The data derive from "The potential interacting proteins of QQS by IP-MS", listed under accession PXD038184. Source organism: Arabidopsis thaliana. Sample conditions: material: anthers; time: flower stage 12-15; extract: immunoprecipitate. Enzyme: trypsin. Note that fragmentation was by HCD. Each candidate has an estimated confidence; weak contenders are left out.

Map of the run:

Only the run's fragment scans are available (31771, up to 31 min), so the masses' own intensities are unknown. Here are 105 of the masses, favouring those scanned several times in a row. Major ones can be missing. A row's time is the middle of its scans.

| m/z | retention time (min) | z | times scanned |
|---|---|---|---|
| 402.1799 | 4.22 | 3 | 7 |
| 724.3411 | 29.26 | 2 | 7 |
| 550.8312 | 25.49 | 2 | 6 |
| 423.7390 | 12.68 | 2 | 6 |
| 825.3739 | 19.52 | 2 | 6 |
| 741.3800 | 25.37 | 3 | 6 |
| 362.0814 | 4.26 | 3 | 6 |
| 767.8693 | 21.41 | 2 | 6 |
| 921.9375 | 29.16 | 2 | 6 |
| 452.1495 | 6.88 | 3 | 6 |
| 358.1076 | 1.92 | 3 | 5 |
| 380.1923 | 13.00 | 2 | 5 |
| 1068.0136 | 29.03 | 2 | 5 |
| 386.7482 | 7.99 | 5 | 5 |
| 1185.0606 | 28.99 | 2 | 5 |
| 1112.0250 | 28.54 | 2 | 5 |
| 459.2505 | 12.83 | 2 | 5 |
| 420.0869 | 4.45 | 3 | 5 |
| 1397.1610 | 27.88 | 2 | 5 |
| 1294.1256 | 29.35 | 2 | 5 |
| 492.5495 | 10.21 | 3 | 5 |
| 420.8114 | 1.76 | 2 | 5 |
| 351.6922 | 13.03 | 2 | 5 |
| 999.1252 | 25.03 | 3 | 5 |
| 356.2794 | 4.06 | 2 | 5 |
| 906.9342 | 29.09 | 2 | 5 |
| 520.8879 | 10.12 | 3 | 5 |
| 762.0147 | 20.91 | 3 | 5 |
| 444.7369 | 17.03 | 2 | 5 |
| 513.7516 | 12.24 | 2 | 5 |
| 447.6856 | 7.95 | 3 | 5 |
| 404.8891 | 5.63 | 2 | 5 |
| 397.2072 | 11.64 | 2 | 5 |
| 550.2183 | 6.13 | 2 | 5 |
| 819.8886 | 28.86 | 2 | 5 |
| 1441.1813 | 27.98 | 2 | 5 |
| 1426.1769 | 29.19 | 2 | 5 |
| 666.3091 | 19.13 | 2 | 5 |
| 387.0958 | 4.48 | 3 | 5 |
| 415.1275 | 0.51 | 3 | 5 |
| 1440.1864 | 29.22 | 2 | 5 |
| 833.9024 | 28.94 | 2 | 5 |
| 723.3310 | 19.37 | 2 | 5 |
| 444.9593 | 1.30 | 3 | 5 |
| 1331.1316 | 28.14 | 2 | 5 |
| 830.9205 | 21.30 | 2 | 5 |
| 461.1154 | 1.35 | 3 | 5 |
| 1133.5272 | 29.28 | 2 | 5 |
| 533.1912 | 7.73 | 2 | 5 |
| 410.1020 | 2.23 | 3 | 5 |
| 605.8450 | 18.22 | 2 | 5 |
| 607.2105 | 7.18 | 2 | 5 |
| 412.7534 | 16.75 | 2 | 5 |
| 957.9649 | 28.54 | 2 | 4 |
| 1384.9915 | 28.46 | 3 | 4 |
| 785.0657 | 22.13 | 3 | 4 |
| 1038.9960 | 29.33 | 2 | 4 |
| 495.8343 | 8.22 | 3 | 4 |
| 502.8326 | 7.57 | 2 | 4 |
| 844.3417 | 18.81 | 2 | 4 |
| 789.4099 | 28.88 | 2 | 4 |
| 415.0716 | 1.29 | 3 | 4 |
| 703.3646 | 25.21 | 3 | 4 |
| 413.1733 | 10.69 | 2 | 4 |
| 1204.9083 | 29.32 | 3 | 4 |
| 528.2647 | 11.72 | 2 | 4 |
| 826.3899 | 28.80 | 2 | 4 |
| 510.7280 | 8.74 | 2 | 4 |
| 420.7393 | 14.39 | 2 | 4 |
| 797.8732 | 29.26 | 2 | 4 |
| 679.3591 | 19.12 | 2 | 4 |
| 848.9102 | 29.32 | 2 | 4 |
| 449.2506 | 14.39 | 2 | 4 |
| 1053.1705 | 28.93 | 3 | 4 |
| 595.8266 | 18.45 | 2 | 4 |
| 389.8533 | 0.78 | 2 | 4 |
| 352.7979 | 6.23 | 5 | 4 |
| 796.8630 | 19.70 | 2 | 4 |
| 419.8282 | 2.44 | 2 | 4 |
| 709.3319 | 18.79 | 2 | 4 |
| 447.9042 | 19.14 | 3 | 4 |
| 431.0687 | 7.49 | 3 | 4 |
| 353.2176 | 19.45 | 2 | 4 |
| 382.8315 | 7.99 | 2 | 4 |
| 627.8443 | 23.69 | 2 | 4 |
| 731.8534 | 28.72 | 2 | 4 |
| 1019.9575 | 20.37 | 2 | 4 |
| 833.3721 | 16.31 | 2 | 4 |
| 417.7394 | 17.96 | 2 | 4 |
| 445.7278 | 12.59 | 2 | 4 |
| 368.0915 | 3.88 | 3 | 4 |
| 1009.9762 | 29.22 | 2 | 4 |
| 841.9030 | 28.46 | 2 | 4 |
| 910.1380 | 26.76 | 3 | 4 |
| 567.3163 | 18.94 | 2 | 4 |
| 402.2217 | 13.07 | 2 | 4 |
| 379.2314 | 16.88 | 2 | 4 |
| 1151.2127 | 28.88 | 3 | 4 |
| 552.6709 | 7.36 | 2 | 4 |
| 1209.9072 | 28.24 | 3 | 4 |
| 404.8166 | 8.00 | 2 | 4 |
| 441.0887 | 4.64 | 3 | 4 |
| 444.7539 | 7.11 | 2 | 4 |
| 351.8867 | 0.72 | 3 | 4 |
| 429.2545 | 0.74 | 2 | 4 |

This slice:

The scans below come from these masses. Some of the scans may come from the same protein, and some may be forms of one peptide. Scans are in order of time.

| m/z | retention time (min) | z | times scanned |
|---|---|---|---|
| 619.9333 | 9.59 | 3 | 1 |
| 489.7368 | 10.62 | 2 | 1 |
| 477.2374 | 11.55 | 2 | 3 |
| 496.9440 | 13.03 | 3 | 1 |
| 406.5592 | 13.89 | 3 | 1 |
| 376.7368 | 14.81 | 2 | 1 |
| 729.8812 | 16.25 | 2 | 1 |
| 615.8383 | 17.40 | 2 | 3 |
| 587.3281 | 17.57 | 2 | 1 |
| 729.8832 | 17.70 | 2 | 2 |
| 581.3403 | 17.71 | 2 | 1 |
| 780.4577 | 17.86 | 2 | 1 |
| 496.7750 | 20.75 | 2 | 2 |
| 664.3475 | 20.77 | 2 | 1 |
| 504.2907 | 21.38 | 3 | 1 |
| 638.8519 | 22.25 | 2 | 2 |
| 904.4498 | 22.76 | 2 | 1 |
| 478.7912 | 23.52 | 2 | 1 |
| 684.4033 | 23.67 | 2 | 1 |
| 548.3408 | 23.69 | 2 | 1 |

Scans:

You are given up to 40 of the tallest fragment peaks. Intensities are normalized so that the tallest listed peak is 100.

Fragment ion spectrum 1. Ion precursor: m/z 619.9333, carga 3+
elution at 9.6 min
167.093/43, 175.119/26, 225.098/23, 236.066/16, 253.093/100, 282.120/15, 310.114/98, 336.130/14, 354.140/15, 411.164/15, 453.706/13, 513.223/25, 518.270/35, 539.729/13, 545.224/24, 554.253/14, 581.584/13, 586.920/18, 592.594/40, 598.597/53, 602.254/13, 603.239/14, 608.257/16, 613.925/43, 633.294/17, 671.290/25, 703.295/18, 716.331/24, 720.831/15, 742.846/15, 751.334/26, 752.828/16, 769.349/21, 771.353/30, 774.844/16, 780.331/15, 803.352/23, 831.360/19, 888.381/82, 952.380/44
Ions assigned: none
Call: no confident match

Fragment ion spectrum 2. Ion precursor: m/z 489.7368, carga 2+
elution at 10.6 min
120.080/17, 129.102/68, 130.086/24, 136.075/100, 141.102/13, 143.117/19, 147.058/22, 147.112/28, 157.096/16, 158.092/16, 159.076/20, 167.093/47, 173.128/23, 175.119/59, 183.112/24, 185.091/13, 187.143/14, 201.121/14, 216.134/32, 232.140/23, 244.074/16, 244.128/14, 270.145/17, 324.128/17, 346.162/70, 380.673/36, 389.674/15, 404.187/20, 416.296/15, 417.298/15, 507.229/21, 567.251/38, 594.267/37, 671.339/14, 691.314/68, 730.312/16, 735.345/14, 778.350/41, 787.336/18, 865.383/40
Ions assigned:
- 157.096: int(SP-CO)
- 158.092: y_1-NH3
- 159.076: int(TG)
- 173.128: a_2
- 175.119: y_1
- 183.112: b_2-H2O
- 185.091: int(SP)
- 201.121: b_2
- 232.140: y_2
- 270.145: b_3-H2O
- 346.162: y_6++
- 380.673: y_7-H2O++
- 389.674: y_7++
- 507.229: y_4
- 594.267: y_5
- 691.314: y_6
- 778.350: y_7
- 865.383: y_8
Call: LSSPSC[Propionamide]TGR
Estimated probability: 0.75

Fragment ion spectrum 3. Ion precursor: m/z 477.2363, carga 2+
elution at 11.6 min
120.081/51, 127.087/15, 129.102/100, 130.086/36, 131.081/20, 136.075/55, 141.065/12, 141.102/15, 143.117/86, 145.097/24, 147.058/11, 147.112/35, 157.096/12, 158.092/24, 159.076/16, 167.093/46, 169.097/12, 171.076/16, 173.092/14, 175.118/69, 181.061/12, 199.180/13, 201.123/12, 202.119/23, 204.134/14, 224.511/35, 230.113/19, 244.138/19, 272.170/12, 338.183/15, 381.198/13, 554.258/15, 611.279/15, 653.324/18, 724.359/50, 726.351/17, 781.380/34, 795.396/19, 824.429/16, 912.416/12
Ions assigned:
- 131.081: a_1
- 136.075: immonium Y
- 158.092: y_1-NH3
- 159.076: b_1
- 175.118: y_1
- 202.119: a_2
- 230.113: b_2
- 338.183: y_2
- 554.258: y_4
- 653.324: y_5
- 724.359: y_6
- 795.396: y_7
Call: [Carbamidomethyl]-TAAVSEYR
Estimated probability: 0.80

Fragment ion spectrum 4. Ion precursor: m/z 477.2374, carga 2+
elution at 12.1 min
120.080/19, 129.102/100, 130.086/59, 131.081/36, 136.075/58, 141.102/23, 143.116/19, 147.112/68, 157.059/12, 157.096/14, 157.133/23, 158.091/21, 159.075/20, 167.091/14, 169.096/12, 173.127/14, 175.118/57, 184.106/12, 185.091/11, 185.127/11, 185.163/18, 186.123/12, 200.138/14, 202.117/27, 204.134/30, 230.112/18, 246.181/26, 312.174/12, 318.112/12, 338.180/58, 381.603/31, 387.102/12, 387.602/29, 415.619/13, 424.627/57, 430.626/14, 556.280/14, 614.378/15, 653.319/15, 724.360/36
Ions assigned:
- 131.081: a_1
- 136.075: immonium Y
- 158.091: y_1-NH3
- 159.075: b_1
- 175.118: y_1
- 202.117: a_2
- 230.112: b_2
- 338.180: y_2
- 653.319: y_5
- 724.360: y_6
Call: [Carbamidomethyl]-TAAVSEYR
Estimated probability: 0.80

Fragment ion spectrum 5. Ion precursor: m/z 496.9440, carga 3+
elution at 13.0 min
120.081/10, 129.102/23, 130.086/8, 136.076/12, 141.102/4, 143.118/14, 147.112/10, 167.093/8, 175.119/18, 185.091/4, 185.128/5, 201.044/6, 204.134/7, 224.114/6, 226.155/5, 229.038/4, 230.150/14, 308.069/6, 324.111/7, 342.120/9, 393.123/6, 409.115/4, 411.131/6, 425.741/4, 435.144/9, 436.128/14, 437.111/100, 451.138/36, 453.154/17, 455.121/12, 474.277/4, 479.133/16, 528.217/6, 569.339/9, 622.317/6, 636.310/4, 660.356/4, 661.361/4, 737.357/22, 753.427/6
Ions assigned:
- 175.119: y_1
- 425.741: y_8++
- 569.339: y_5
- 622.317: b_6-NH3
- 753.427: y_7
Call: QTSPKPPPSPSPLR
Estimated probability: 0.90

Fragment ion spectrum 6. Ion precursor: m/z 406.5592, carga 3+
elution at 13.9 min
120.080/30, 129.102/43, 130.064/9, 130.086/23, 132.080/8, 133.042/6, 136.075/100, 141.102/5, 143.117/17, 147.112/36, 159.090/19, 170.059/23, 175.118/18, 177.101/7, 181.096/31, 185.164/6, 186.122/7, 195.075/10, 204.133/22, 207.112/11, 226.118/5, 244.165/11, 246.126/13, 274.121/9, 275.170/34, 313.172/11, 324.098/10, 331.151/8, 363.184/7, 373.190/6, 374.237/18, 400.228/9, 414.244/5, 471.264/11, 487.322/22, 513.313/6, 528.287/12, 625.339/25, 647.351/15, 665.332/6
Ions assigned: none
Call: unidentified

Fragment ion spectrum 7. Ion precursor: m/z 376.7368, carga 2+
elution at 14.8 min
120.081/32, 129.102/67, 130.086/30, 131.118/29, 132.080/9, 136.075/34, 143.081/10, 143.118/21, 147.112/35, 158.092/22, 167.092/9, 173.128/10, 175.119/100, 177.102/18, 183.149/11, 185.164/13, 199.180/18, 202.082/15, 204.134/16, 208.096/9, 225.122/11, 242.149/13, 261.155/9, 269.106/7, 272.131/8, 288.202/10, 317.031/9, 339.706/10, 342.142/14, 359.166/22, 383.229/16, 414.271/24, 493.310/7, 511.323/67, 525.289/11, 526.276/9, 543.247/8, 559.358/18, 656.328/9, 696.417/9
Ions assigned:
- 129.102: y_1-H2O
- 130.086: y_1-NH3
- 147.112: y_1
- 204.134: y_2
- 225.122: b_2-NH3
- 242.149: b_2
- 414.271: y_4
- 511.323: y_5
Call: LQPPLGK
Estimated probability: 0.90

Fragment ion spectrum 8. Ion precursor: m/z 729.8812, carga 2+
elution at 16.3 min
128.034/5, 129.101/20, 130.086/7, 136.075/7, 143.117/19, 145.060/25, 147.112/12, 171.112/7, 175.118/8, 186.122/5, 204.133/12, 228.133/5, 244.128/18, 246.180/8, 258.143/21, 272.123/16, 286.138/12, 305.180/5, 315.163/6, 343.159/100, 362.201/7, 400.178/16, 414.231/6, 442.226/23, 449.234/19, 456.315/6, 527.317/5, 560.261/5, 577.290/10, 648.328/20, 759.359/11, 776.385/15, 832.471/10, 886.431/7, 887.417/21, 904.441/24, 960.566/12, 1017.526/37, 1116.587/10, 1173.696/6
Ions assigned:
- 129.101: y_1-H2O
- 130.086: y_1-NH3
- 145.060: int(SG)
- 147.112: y_1
- 186.122: y_2-H2O
- 204.133: y_2
- 228.133: b_2
- 305.180: y_3
- 315.163: a_3
- 343.159: b_3
- 362.201: y_4
- 414.231: a_4
- 442.226: b_4
- 449.234: y_5
- 560.261: y_6-NH3
- 577.290: y_6
- 648.328: y_7
- 759.359: y_8-NH3
- 776.385: y_8
- 886.431: y_9-H2O
- 887.417: y_9-NH3
- 904.441: y_9
- 1017.526: y_10
- 1116.587: y_11
Call: [Carbamidomethyl]-GLDVIQQAQSGTGK
Estimated probability: 0.65
Competing matches: GLD[Carbamidomethyl]VIQQAQSGTGK (prob. 0.10)
The peaks do not settle the modification site.

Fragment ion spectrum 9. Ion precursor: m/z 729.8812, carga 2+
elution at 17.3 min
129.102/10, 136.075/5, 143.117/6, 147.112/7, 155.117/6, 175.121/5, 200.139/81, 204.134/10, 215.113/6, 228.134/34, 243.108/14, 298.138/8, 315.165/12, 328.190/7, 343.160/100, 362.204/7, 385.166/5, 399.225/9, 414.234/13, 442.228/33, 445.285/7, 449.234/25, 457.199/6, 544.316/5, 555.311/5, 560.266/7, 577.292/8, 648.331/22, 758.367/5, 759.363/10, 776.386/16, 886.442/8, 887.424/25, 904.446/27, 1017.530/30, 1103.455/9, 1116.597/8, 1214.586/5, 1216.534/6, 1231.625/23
Ions assigned:
- 129.102: y_1-H2O
- 147.112: y_1
- 200.139: a_2
- 204.134: y_2
- 228.134: b_2
- 315.165: a_3
- 343.160: b_3
- 362.204: y_4
- 414.234: a_4
- 442.228: b_4
- 449.234: y_5
- 555.311: b_5
- 560.266: y_6-NH3
- 577.292: y_6
- 648.331: y_7
- 759.363: y_8-NH3
- 776.386: y_8
- 886.442: y_9-H2O
- 887.424: y_9-NH3
- 904.446: y_9
- 1017.530: y_10
- 1116.597: y_11
- 1231.625: y_12
Call: [Carbamidomethyl]-GLDVIQQAQSGTGK
Estimated probability: 0.70

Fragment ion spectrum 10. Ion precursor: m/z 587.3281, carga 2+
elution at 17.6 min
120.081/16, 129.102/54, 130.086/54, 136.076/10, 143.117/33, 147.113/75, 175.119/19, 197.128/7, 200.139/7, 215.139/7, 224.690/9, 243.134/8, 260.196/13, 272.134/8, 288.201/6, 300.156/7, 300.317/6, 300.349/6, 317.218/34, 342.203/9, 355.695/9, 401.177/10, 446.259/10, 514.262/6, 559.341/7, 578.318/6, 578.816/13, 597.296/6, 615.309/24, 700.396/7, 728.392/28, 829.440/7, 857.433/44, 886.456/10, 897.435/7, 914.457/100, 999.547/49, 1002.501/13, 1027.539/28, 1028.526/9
Ions assigned:
- 129.102: y_1-H2O
- 130.086: y_1-NH3
- 147.113: y_1
- 197.128: int(LT-H2O)
- 215.139: int(LT)
- 243.134: int(EL)
- 260.196: y_2
- 272.134: b_2
- 300.156: int(LEG)
- 317.218: y_3
- 355.695: b_6-H2O++
- 401.177: b_3
- 446.259: y_4
- 514.262: b_4
- 559.341: y_5
- 578.318: p-H2O++
- 578.816: p-NH3++
- 597.296: b_5-H2O
- 615.309: b_5
- 700.396: a_6
- 728.392: b_6
- 829.440: a_7
- 857.433: b_7
- 886.456: a_8
- 897.435: b_8-NH3
- 914.457: b_8
- 999.547: a_9
- 1027.539: b_9
Call: RDELTLEGIK
Estimated probability: 0.99

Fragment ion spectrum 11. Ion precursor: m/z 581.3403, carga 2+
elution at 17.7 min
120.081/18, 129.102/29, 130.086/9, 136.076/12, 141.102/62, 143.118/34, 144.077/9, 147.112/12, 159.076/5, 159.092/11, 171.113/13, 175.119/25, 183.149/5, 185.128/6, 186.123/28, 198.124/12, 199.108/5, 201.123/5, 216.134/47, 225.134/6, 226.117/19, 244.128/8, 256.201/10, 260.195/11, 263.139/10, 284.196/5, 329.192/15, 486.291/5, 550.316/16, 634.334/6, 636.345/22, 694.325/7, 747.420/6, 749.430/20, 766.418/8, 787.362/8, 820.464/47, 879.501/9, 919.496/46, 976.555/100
Ions assigned:
- 120.081: immonium F
- 175.119: y_1
- 186.123: b_1
- 225.134: b_2-H2O
- 226.117: b_2-NH3
- 284.196: int(VAI)
- 636.345: y_5
- 749.430: y_6
- 820.464: y_7
- 976.555: y_9
Call: [Carbamidomethyl]-KGVAINFVTR
Estimated probability: 0.65
Competing matches: K[Carbamidomethyl]GVAINFVTR (prob. 0.10)
The peaks do not settle the modification site.

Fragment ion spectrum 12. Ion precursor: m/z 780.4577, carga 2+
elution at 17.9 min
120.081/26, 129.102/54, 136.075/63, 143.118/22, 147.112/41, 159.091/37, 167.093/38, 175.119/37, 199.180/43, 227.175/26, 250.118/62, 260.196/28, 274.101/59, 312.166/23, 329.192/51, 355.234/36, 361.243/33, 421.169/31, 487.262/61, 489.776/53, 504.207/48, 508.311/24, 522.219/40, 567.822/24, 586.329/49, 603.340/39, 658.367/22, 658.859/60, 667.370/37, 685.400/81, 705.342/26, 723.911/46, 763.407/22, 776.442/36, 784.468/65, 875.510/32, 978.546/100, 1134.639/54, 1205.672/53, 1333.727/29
Ions assigned:
- 175.119: y_1
- 199.180: a_2
- 227.175: b_2
- 312.166: y_3-NH3
- 329.192: y_3
- 355.234: b_3
- 487.262: y_5
- 489.776: y_9++
- 567.822: y_11++
- 586.329: y_6
- 603.340: y_12++
- 658.367: y_13-H2O++
- 658.859: y_13-NH3++
- 667.370: y_13++
- 685.400: y_7
- 723.911: y_14++
- 776.442: b_7
- 784.468: y_8
- 875.510: b_8
- 978.546: y_9
- 1134.639: y_11
- 1205.672: y_12
- 1333.727: y_13
Call: ILQAGVH[Carbamidomethyl]VVVGTPGR
Estimated probability: 0.90

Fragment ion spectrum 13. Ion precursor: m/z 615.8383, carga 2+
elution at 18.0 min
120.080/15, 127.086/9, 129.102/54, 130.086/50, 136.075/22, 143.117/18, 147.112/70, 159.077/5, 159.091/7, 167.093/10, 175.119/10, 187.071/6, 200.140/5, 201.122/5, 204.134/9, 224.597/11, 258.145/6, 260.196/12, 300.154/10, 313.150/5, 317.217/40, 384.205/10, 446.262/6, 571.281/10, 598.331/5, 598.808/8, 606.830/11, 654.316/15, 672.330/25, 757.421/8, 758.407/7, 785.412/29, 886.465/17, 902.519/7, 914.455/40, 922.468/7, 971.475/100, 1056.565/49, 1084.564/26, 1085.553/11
Ions assigned:
- 129.102: y_1-H2O
- 130.086: y_1-NH3
- 147.112: y_1
- 159.077: int(EG-CO)
- 187.071: int(EG)
- 260.196: y_2
- 300.154: int(LEG)
- 317.217: y_3
- 384.205: b_6-H2O++
- 446.262: y_4
- 571.281: b_4
- 606.830: p-H2O++
- 654.316: b_5-H2O
- 672.330: b_5
- 757.421: a_6
- 785.412: b_6
- 886.465: a_7
- 902.519: y_8
- 914.455: b_7
- 971.475: b_8
- 1056.565: a_9
- 1084.564: b_9
Call: RD[Carbamidomethyl]ELTLEGIK
Estimated probability: 0.40
Competing matches: [Carbamidomethyl]-RDELTLEGIK (prob. 0.25); RDE[Carbamidomethyl]LTLEGIK (prob. 0.05)
The peaks do not settle the modification site.

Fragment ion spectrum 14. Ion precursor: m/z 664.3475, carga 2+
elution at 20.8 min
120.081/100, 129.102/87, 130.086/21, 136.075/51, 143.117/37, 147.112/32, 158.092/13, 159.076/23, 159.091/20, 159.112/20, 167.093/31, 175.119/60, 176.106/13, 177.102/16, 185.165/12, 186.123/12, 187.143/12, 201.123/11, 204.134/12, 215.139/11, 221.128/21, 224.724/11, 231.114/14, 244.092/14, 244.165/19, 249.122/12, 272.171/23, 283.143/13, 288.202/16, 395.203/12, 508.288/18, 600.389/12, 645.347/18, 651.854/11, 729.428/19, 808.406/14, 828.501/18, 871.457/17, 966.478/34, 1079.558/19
Ions assigned:
- 120.081: immonium F
- 136.075: immonium Y
- 158.092: y_1-NH3
- 159.076: int(GT)
- 175.119: y_1
- 187.143: int(TL-CO)
- 215.139: int(TL)
- 221.128: a_2
- 231.114: b_2-H2O
- 249.122: b_2
- 395.203: y_3
- 508.288: y_4
- 645.347: y_5
- 808.406: y_6
- 966.478: y_8
- 1079.558: y_9
Call: FTLGTYHIYGR
Estimated probability: 0.90

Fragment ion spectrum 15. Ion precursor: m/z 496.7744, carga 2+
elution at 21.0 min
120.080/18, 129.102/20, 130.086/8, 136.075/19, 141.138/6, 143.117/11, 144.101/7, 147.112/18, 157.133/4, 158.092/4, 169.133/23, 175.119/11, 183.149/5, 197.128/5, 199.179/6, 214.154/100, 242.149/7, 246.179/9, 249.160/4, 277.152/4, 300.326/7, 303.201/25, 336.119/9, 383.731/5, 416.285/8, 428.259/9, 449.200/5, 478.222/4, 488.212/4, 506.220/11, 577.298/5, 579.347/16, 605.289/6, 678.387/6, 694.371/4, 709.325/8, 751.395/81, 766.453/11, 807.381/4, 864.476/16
Ions assigned:
- 129.102: y_1-H2O
- 130.086: y_1-NH3
- 136.075: immonium Y
- 147.112: y_1
- 214.154: a_2
- 242.149: b_2
- 246.179: y_2
- 249.160: int(YL-CO)
- 277.152: int(YL)
- 303.201: y_3
- 336.119: int(GDY)
- 416.285: y_4
- 449.200: int(LGDY)
- 579.347: y_5
- 694.371: y_6
- 751.395: y_7
- 864.476: y_8
Call: [Carbamidomethyl]-ALGDYLGVK
Estimated probability: 0.85

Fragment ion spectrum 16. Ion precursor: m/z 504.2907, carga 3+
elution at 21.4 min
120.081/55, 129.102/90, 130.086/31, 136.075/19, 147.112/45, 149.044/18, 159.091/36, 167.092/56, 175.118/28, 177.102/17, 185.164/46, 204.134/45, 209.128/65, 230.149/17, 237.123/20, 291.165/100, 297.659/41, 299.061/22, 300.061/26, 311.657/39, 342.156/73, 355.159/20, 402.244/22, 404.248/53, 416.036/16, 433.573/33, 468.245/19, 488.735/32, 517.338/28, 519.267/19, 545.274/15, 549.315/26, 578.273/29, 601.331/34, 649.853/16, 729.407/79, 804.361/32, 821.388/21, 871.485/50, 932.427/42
Ions assigned:
- 159.091: immonium W
- 175.118: y_1
- 185.164: a_2
- 433.573: y_11+++
- 519.267: y_4
- 601.331: y_10++
- 649.853: y_11++
- 729.407: y_6
Call: LVPGWTKPIC[Propionamide]IGR
Estimated probability: 0.40

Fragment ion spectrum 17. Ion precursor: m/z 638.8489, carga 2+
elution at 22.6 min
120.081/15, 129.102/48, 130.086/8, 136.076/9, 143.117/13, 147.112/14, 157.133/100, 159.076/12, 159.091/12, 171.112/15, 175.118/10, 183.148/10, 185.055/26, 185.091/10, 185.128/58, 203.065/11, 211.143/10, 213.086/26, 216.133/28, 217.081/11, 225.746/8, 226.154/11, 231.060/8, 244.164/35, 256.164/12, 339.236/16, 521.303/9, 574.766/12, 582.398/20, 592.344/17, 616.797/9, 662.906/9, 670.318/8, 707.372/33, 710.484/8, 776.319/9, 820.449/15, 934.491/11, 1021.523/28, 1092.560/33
Ions assigned:
- 120.081: immonium F
- 129.102: y_1-H2O
- 130.086: y_1-NH3
- 147.112: y_1
- 157.133: a_2
- 159.076: int(AS)
- 185.128: b_2
- 256.164: b_3
- 521.303: y_4
- 592.344: y_5
- 707.372: y_6
- 820.449: y_7
- 934.491: y_8
- 1021.523: y_9
- 1092.560: y_10
Call: AIASNIDANFLK
Estimated probability: 0.99

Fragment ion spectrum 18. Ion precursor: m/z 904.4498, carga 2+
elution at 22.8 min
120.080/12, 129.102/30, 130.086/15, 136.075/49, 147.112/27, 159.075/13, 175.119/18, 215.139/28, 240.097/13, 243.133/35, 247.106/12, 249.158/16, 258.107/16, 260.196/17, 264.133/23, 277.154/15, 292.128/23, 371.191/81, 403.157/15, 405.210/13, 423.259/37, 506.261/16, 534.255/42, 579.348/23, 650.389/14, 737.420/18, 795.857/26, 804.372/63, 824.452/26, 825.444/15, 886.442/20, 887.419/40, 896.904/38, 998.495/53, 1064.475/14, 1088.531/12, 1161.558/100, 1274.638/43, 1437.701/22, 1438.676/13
Ions assigned:
- 129.102: y_1-H2O
- 130.086: y_1-NH3
- 136.075: immonium Y
- 147.112: y_1
- 159.075: int(SA)
- 215.139: a_2
- 240.097: int(EQ-H2O)
- 243.133: b_2
- 249.158: int(YI-CO)
- 258.107: int(EQ)
- 260.196: y_2
- 264.133: int(QY-CO)
- 277.154: int(YI)
- 292.128: int(QY)
- 371.191: b_3
- 405.210: int(QYI)
- 423.259: y_3
- 506.261: a_4
- 534.255: b_4
- 579.348: y_5
- 650.389: y_6
- 737.420: y_7
- 824.452: y_8
- 998.495: y_9
- 1161.558: y_10
- 1274.638: y_11
- 1437.701: y_12
Call: LEQYIYC[Propionamide]SSAGVYLK
Estimated probability: 0.90

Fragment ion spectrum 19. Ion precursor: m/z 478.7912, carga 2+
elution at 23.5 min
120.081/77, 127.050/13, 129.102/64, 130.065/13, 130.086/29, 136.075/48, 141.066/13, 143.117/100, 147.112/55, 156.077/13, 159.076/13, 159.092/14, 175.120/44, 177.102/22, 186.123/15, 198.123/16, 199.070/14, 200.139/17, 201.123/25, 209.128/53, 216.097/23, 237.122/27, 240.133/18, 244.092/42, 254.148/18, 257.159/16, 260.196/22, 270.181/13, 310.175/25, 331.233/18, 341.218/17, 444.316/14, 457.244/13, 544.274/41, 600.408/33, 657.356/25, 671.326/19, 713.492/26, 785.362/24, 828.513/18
Ions assigned:
- 129.102: y_1-H2O
- 130.086: y_1-NH3
- 147.112: y_1
- 216.097: a_2
- 244.092: b_2
- 260.196: y_2
- 270.181: int(LGV)
- 331.233: y_3
- 341.218: int(GVLA)
- 444.316: y_4
- 600.408: y_6
- 713.492: y_7
- 828.513: y_8
Call: [Carbamidomethyl]-ADLGVLALK
Estimated probability: 0.75
Competing matches: AD[Carbamidomethyl]LGVLALK (prob. 0.10)
The peaks do not settle the modification site.

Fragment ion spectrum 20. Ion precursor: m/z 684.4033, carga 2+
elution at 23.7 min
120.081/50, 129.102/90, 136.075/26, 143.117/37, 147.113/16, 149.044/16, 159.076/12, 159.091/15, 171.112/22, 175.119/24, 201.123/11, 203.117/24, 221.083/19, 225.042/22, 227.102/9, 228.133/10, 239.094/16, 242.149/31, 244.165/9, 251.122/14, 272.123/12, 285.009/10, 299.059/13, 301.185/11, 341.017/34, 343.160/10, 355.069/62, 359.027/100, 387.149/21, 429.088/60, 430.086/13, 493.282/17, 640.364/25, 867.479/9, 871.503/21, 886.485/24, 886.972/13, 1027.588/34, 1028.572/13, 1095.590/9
Ions assigned:
- 143.117: a_2
- 171.112: b_2
- 175.119: y_1
- 242.149: b_3
- 871.503: y_8
- 1027.588: y_10
Call: AVAVGVDAIIVQGR
Estimated probability: 0.90

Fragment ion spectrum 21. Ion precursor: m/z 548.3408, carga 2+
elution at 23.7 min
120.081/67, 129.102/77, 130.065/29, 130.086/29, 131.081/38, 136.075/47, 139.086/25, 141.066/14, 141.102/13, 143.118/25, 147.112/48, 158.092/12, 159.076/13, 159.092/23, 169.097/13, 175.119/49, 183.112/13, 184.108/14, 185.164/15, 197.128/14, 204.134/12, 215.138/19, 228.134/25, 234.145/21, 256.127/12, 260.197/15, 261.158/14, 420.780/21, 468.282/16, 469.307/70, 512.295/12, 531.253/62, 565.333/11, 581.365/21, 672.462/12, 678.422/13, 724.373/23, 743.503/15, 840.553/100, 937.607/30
Ions assigned:
- 129.102: y_1-H2O
- 130.086: y_1-NH3
- 131.081: a_1
- 147.112: y_1
- 159.076: b_1
- 228.134: a_2
- 256.127: b_2
- 260.197: y_2
- 420.780: y_8++
- 468.282: int(PASVL)
- 469.307: y_9++
- 565.333: int(PPASVL)
- 581.365: int(PASVLL)
- 672.462: y_6
- 743.503: y_7
- 840.553: y_8
- 937.607: y_9
Call: [Carbamidomethyl]-TPPASVLLLK
Estimated probability: 0.85

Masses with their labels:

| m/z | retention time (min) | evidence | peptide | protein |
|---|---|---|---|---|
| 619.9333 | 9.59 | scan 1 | unlabelled | - |
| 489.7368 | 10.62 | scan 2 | LSSPSC[Propionamide]TGR (uncertain) | SIT4 phosphatase-associated family protein (F4I6B2), if the peptide is right |
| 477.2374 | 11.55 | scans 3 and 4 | [Carbamidomethyl]-TAAVSEYR (uncertain) | RPT4A, if the peptide is right |
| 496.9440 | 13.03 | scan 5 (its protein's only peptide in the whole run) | QTSPKPPPSPSPLR | UXS5 (rests on one peptide) |
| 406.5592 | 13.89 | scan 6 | unlabelled | - |
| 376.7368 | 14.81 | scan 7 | LQPPLGK | SIT4 phosphatase-associated family protein (F4I6B2) |
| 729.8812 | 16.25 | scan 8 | [Carbamidomethyl]-GLDVIQQAQSGTGK (uncertain) | EIF4A1 (or a close relative), if the peptide is right |
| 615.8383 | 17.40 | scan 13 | RD[Carbamidomethyl]ELTLEGIK (only a guess) | EIF4A1 (or a close relative), if the peptide is right |
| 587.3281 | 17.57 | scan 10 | RDELTLEGIK | EIF4A1 (or a close relative) |
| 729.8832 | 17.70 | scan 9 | [Carbamidomethyl]-GLDVIQQAQSGTGK (uncertain) | EIF4A1 (or a close relative), if the peptide is right |
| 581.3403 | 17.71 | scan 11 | [Carbamidomethyl]-KGVAINFVTR (uncertain) | EIF4A1, if the peptide is right |
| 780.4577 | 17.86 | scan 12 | ILQAGVH[Carbamidomethyl]VVVGTPGR | EIF4A1 (or a close relative) |
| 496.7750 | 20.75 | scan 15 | [Carbamidomethyl]-ALGDYLGVK | EIF4A1 (or a close relative) |
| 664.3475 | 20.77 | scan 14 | FTLGTYHIYGR | SIT4 phosphatase-associated family protein (F4I6B2) |
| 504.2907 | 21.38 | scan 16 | LVPGWTKPIC[Propionamide]IGR (only a guess) | CICDH (or a close relative), if the peptide is right |
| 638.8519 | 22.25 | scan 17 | AIASNIDANFLK | RPT4A (or a close relative) |
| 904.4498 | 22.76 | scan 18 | LEQYIYC[Propionamide]SSAGVYLK | CSP41B |
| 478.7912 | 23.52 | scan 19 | [Carbamidomethyl]-ADLGVLALK (site uncertain) | TIF3H1 |
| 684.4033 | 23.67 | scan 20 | AVAVGVDAIIVQGR | Uncharacterized protein (A0A654GDX4) |
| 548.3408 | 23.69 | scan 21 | [Carbamidomethyl]-TPPASVLLLK | RPL11 |

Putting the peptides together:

- Scans 7 and 14: 2 peptides of SIT4 phosphatase-associated family protein (At1g30470, F4I6B2). These scans cover residues 271-281 and 325-331 of its 811 residues. Scan 2 may belong here too.
- Scans 10, 12 and 15: 3 peptides of Eukaryotic initiation factor 4A-1 (EIF4A1, P41376). These scans cover residues 129-137, 153-167 and 244-253 of its 412 residues. Each could also come from a close relative. Scans 8, 9, 11 and 13 may belong here too.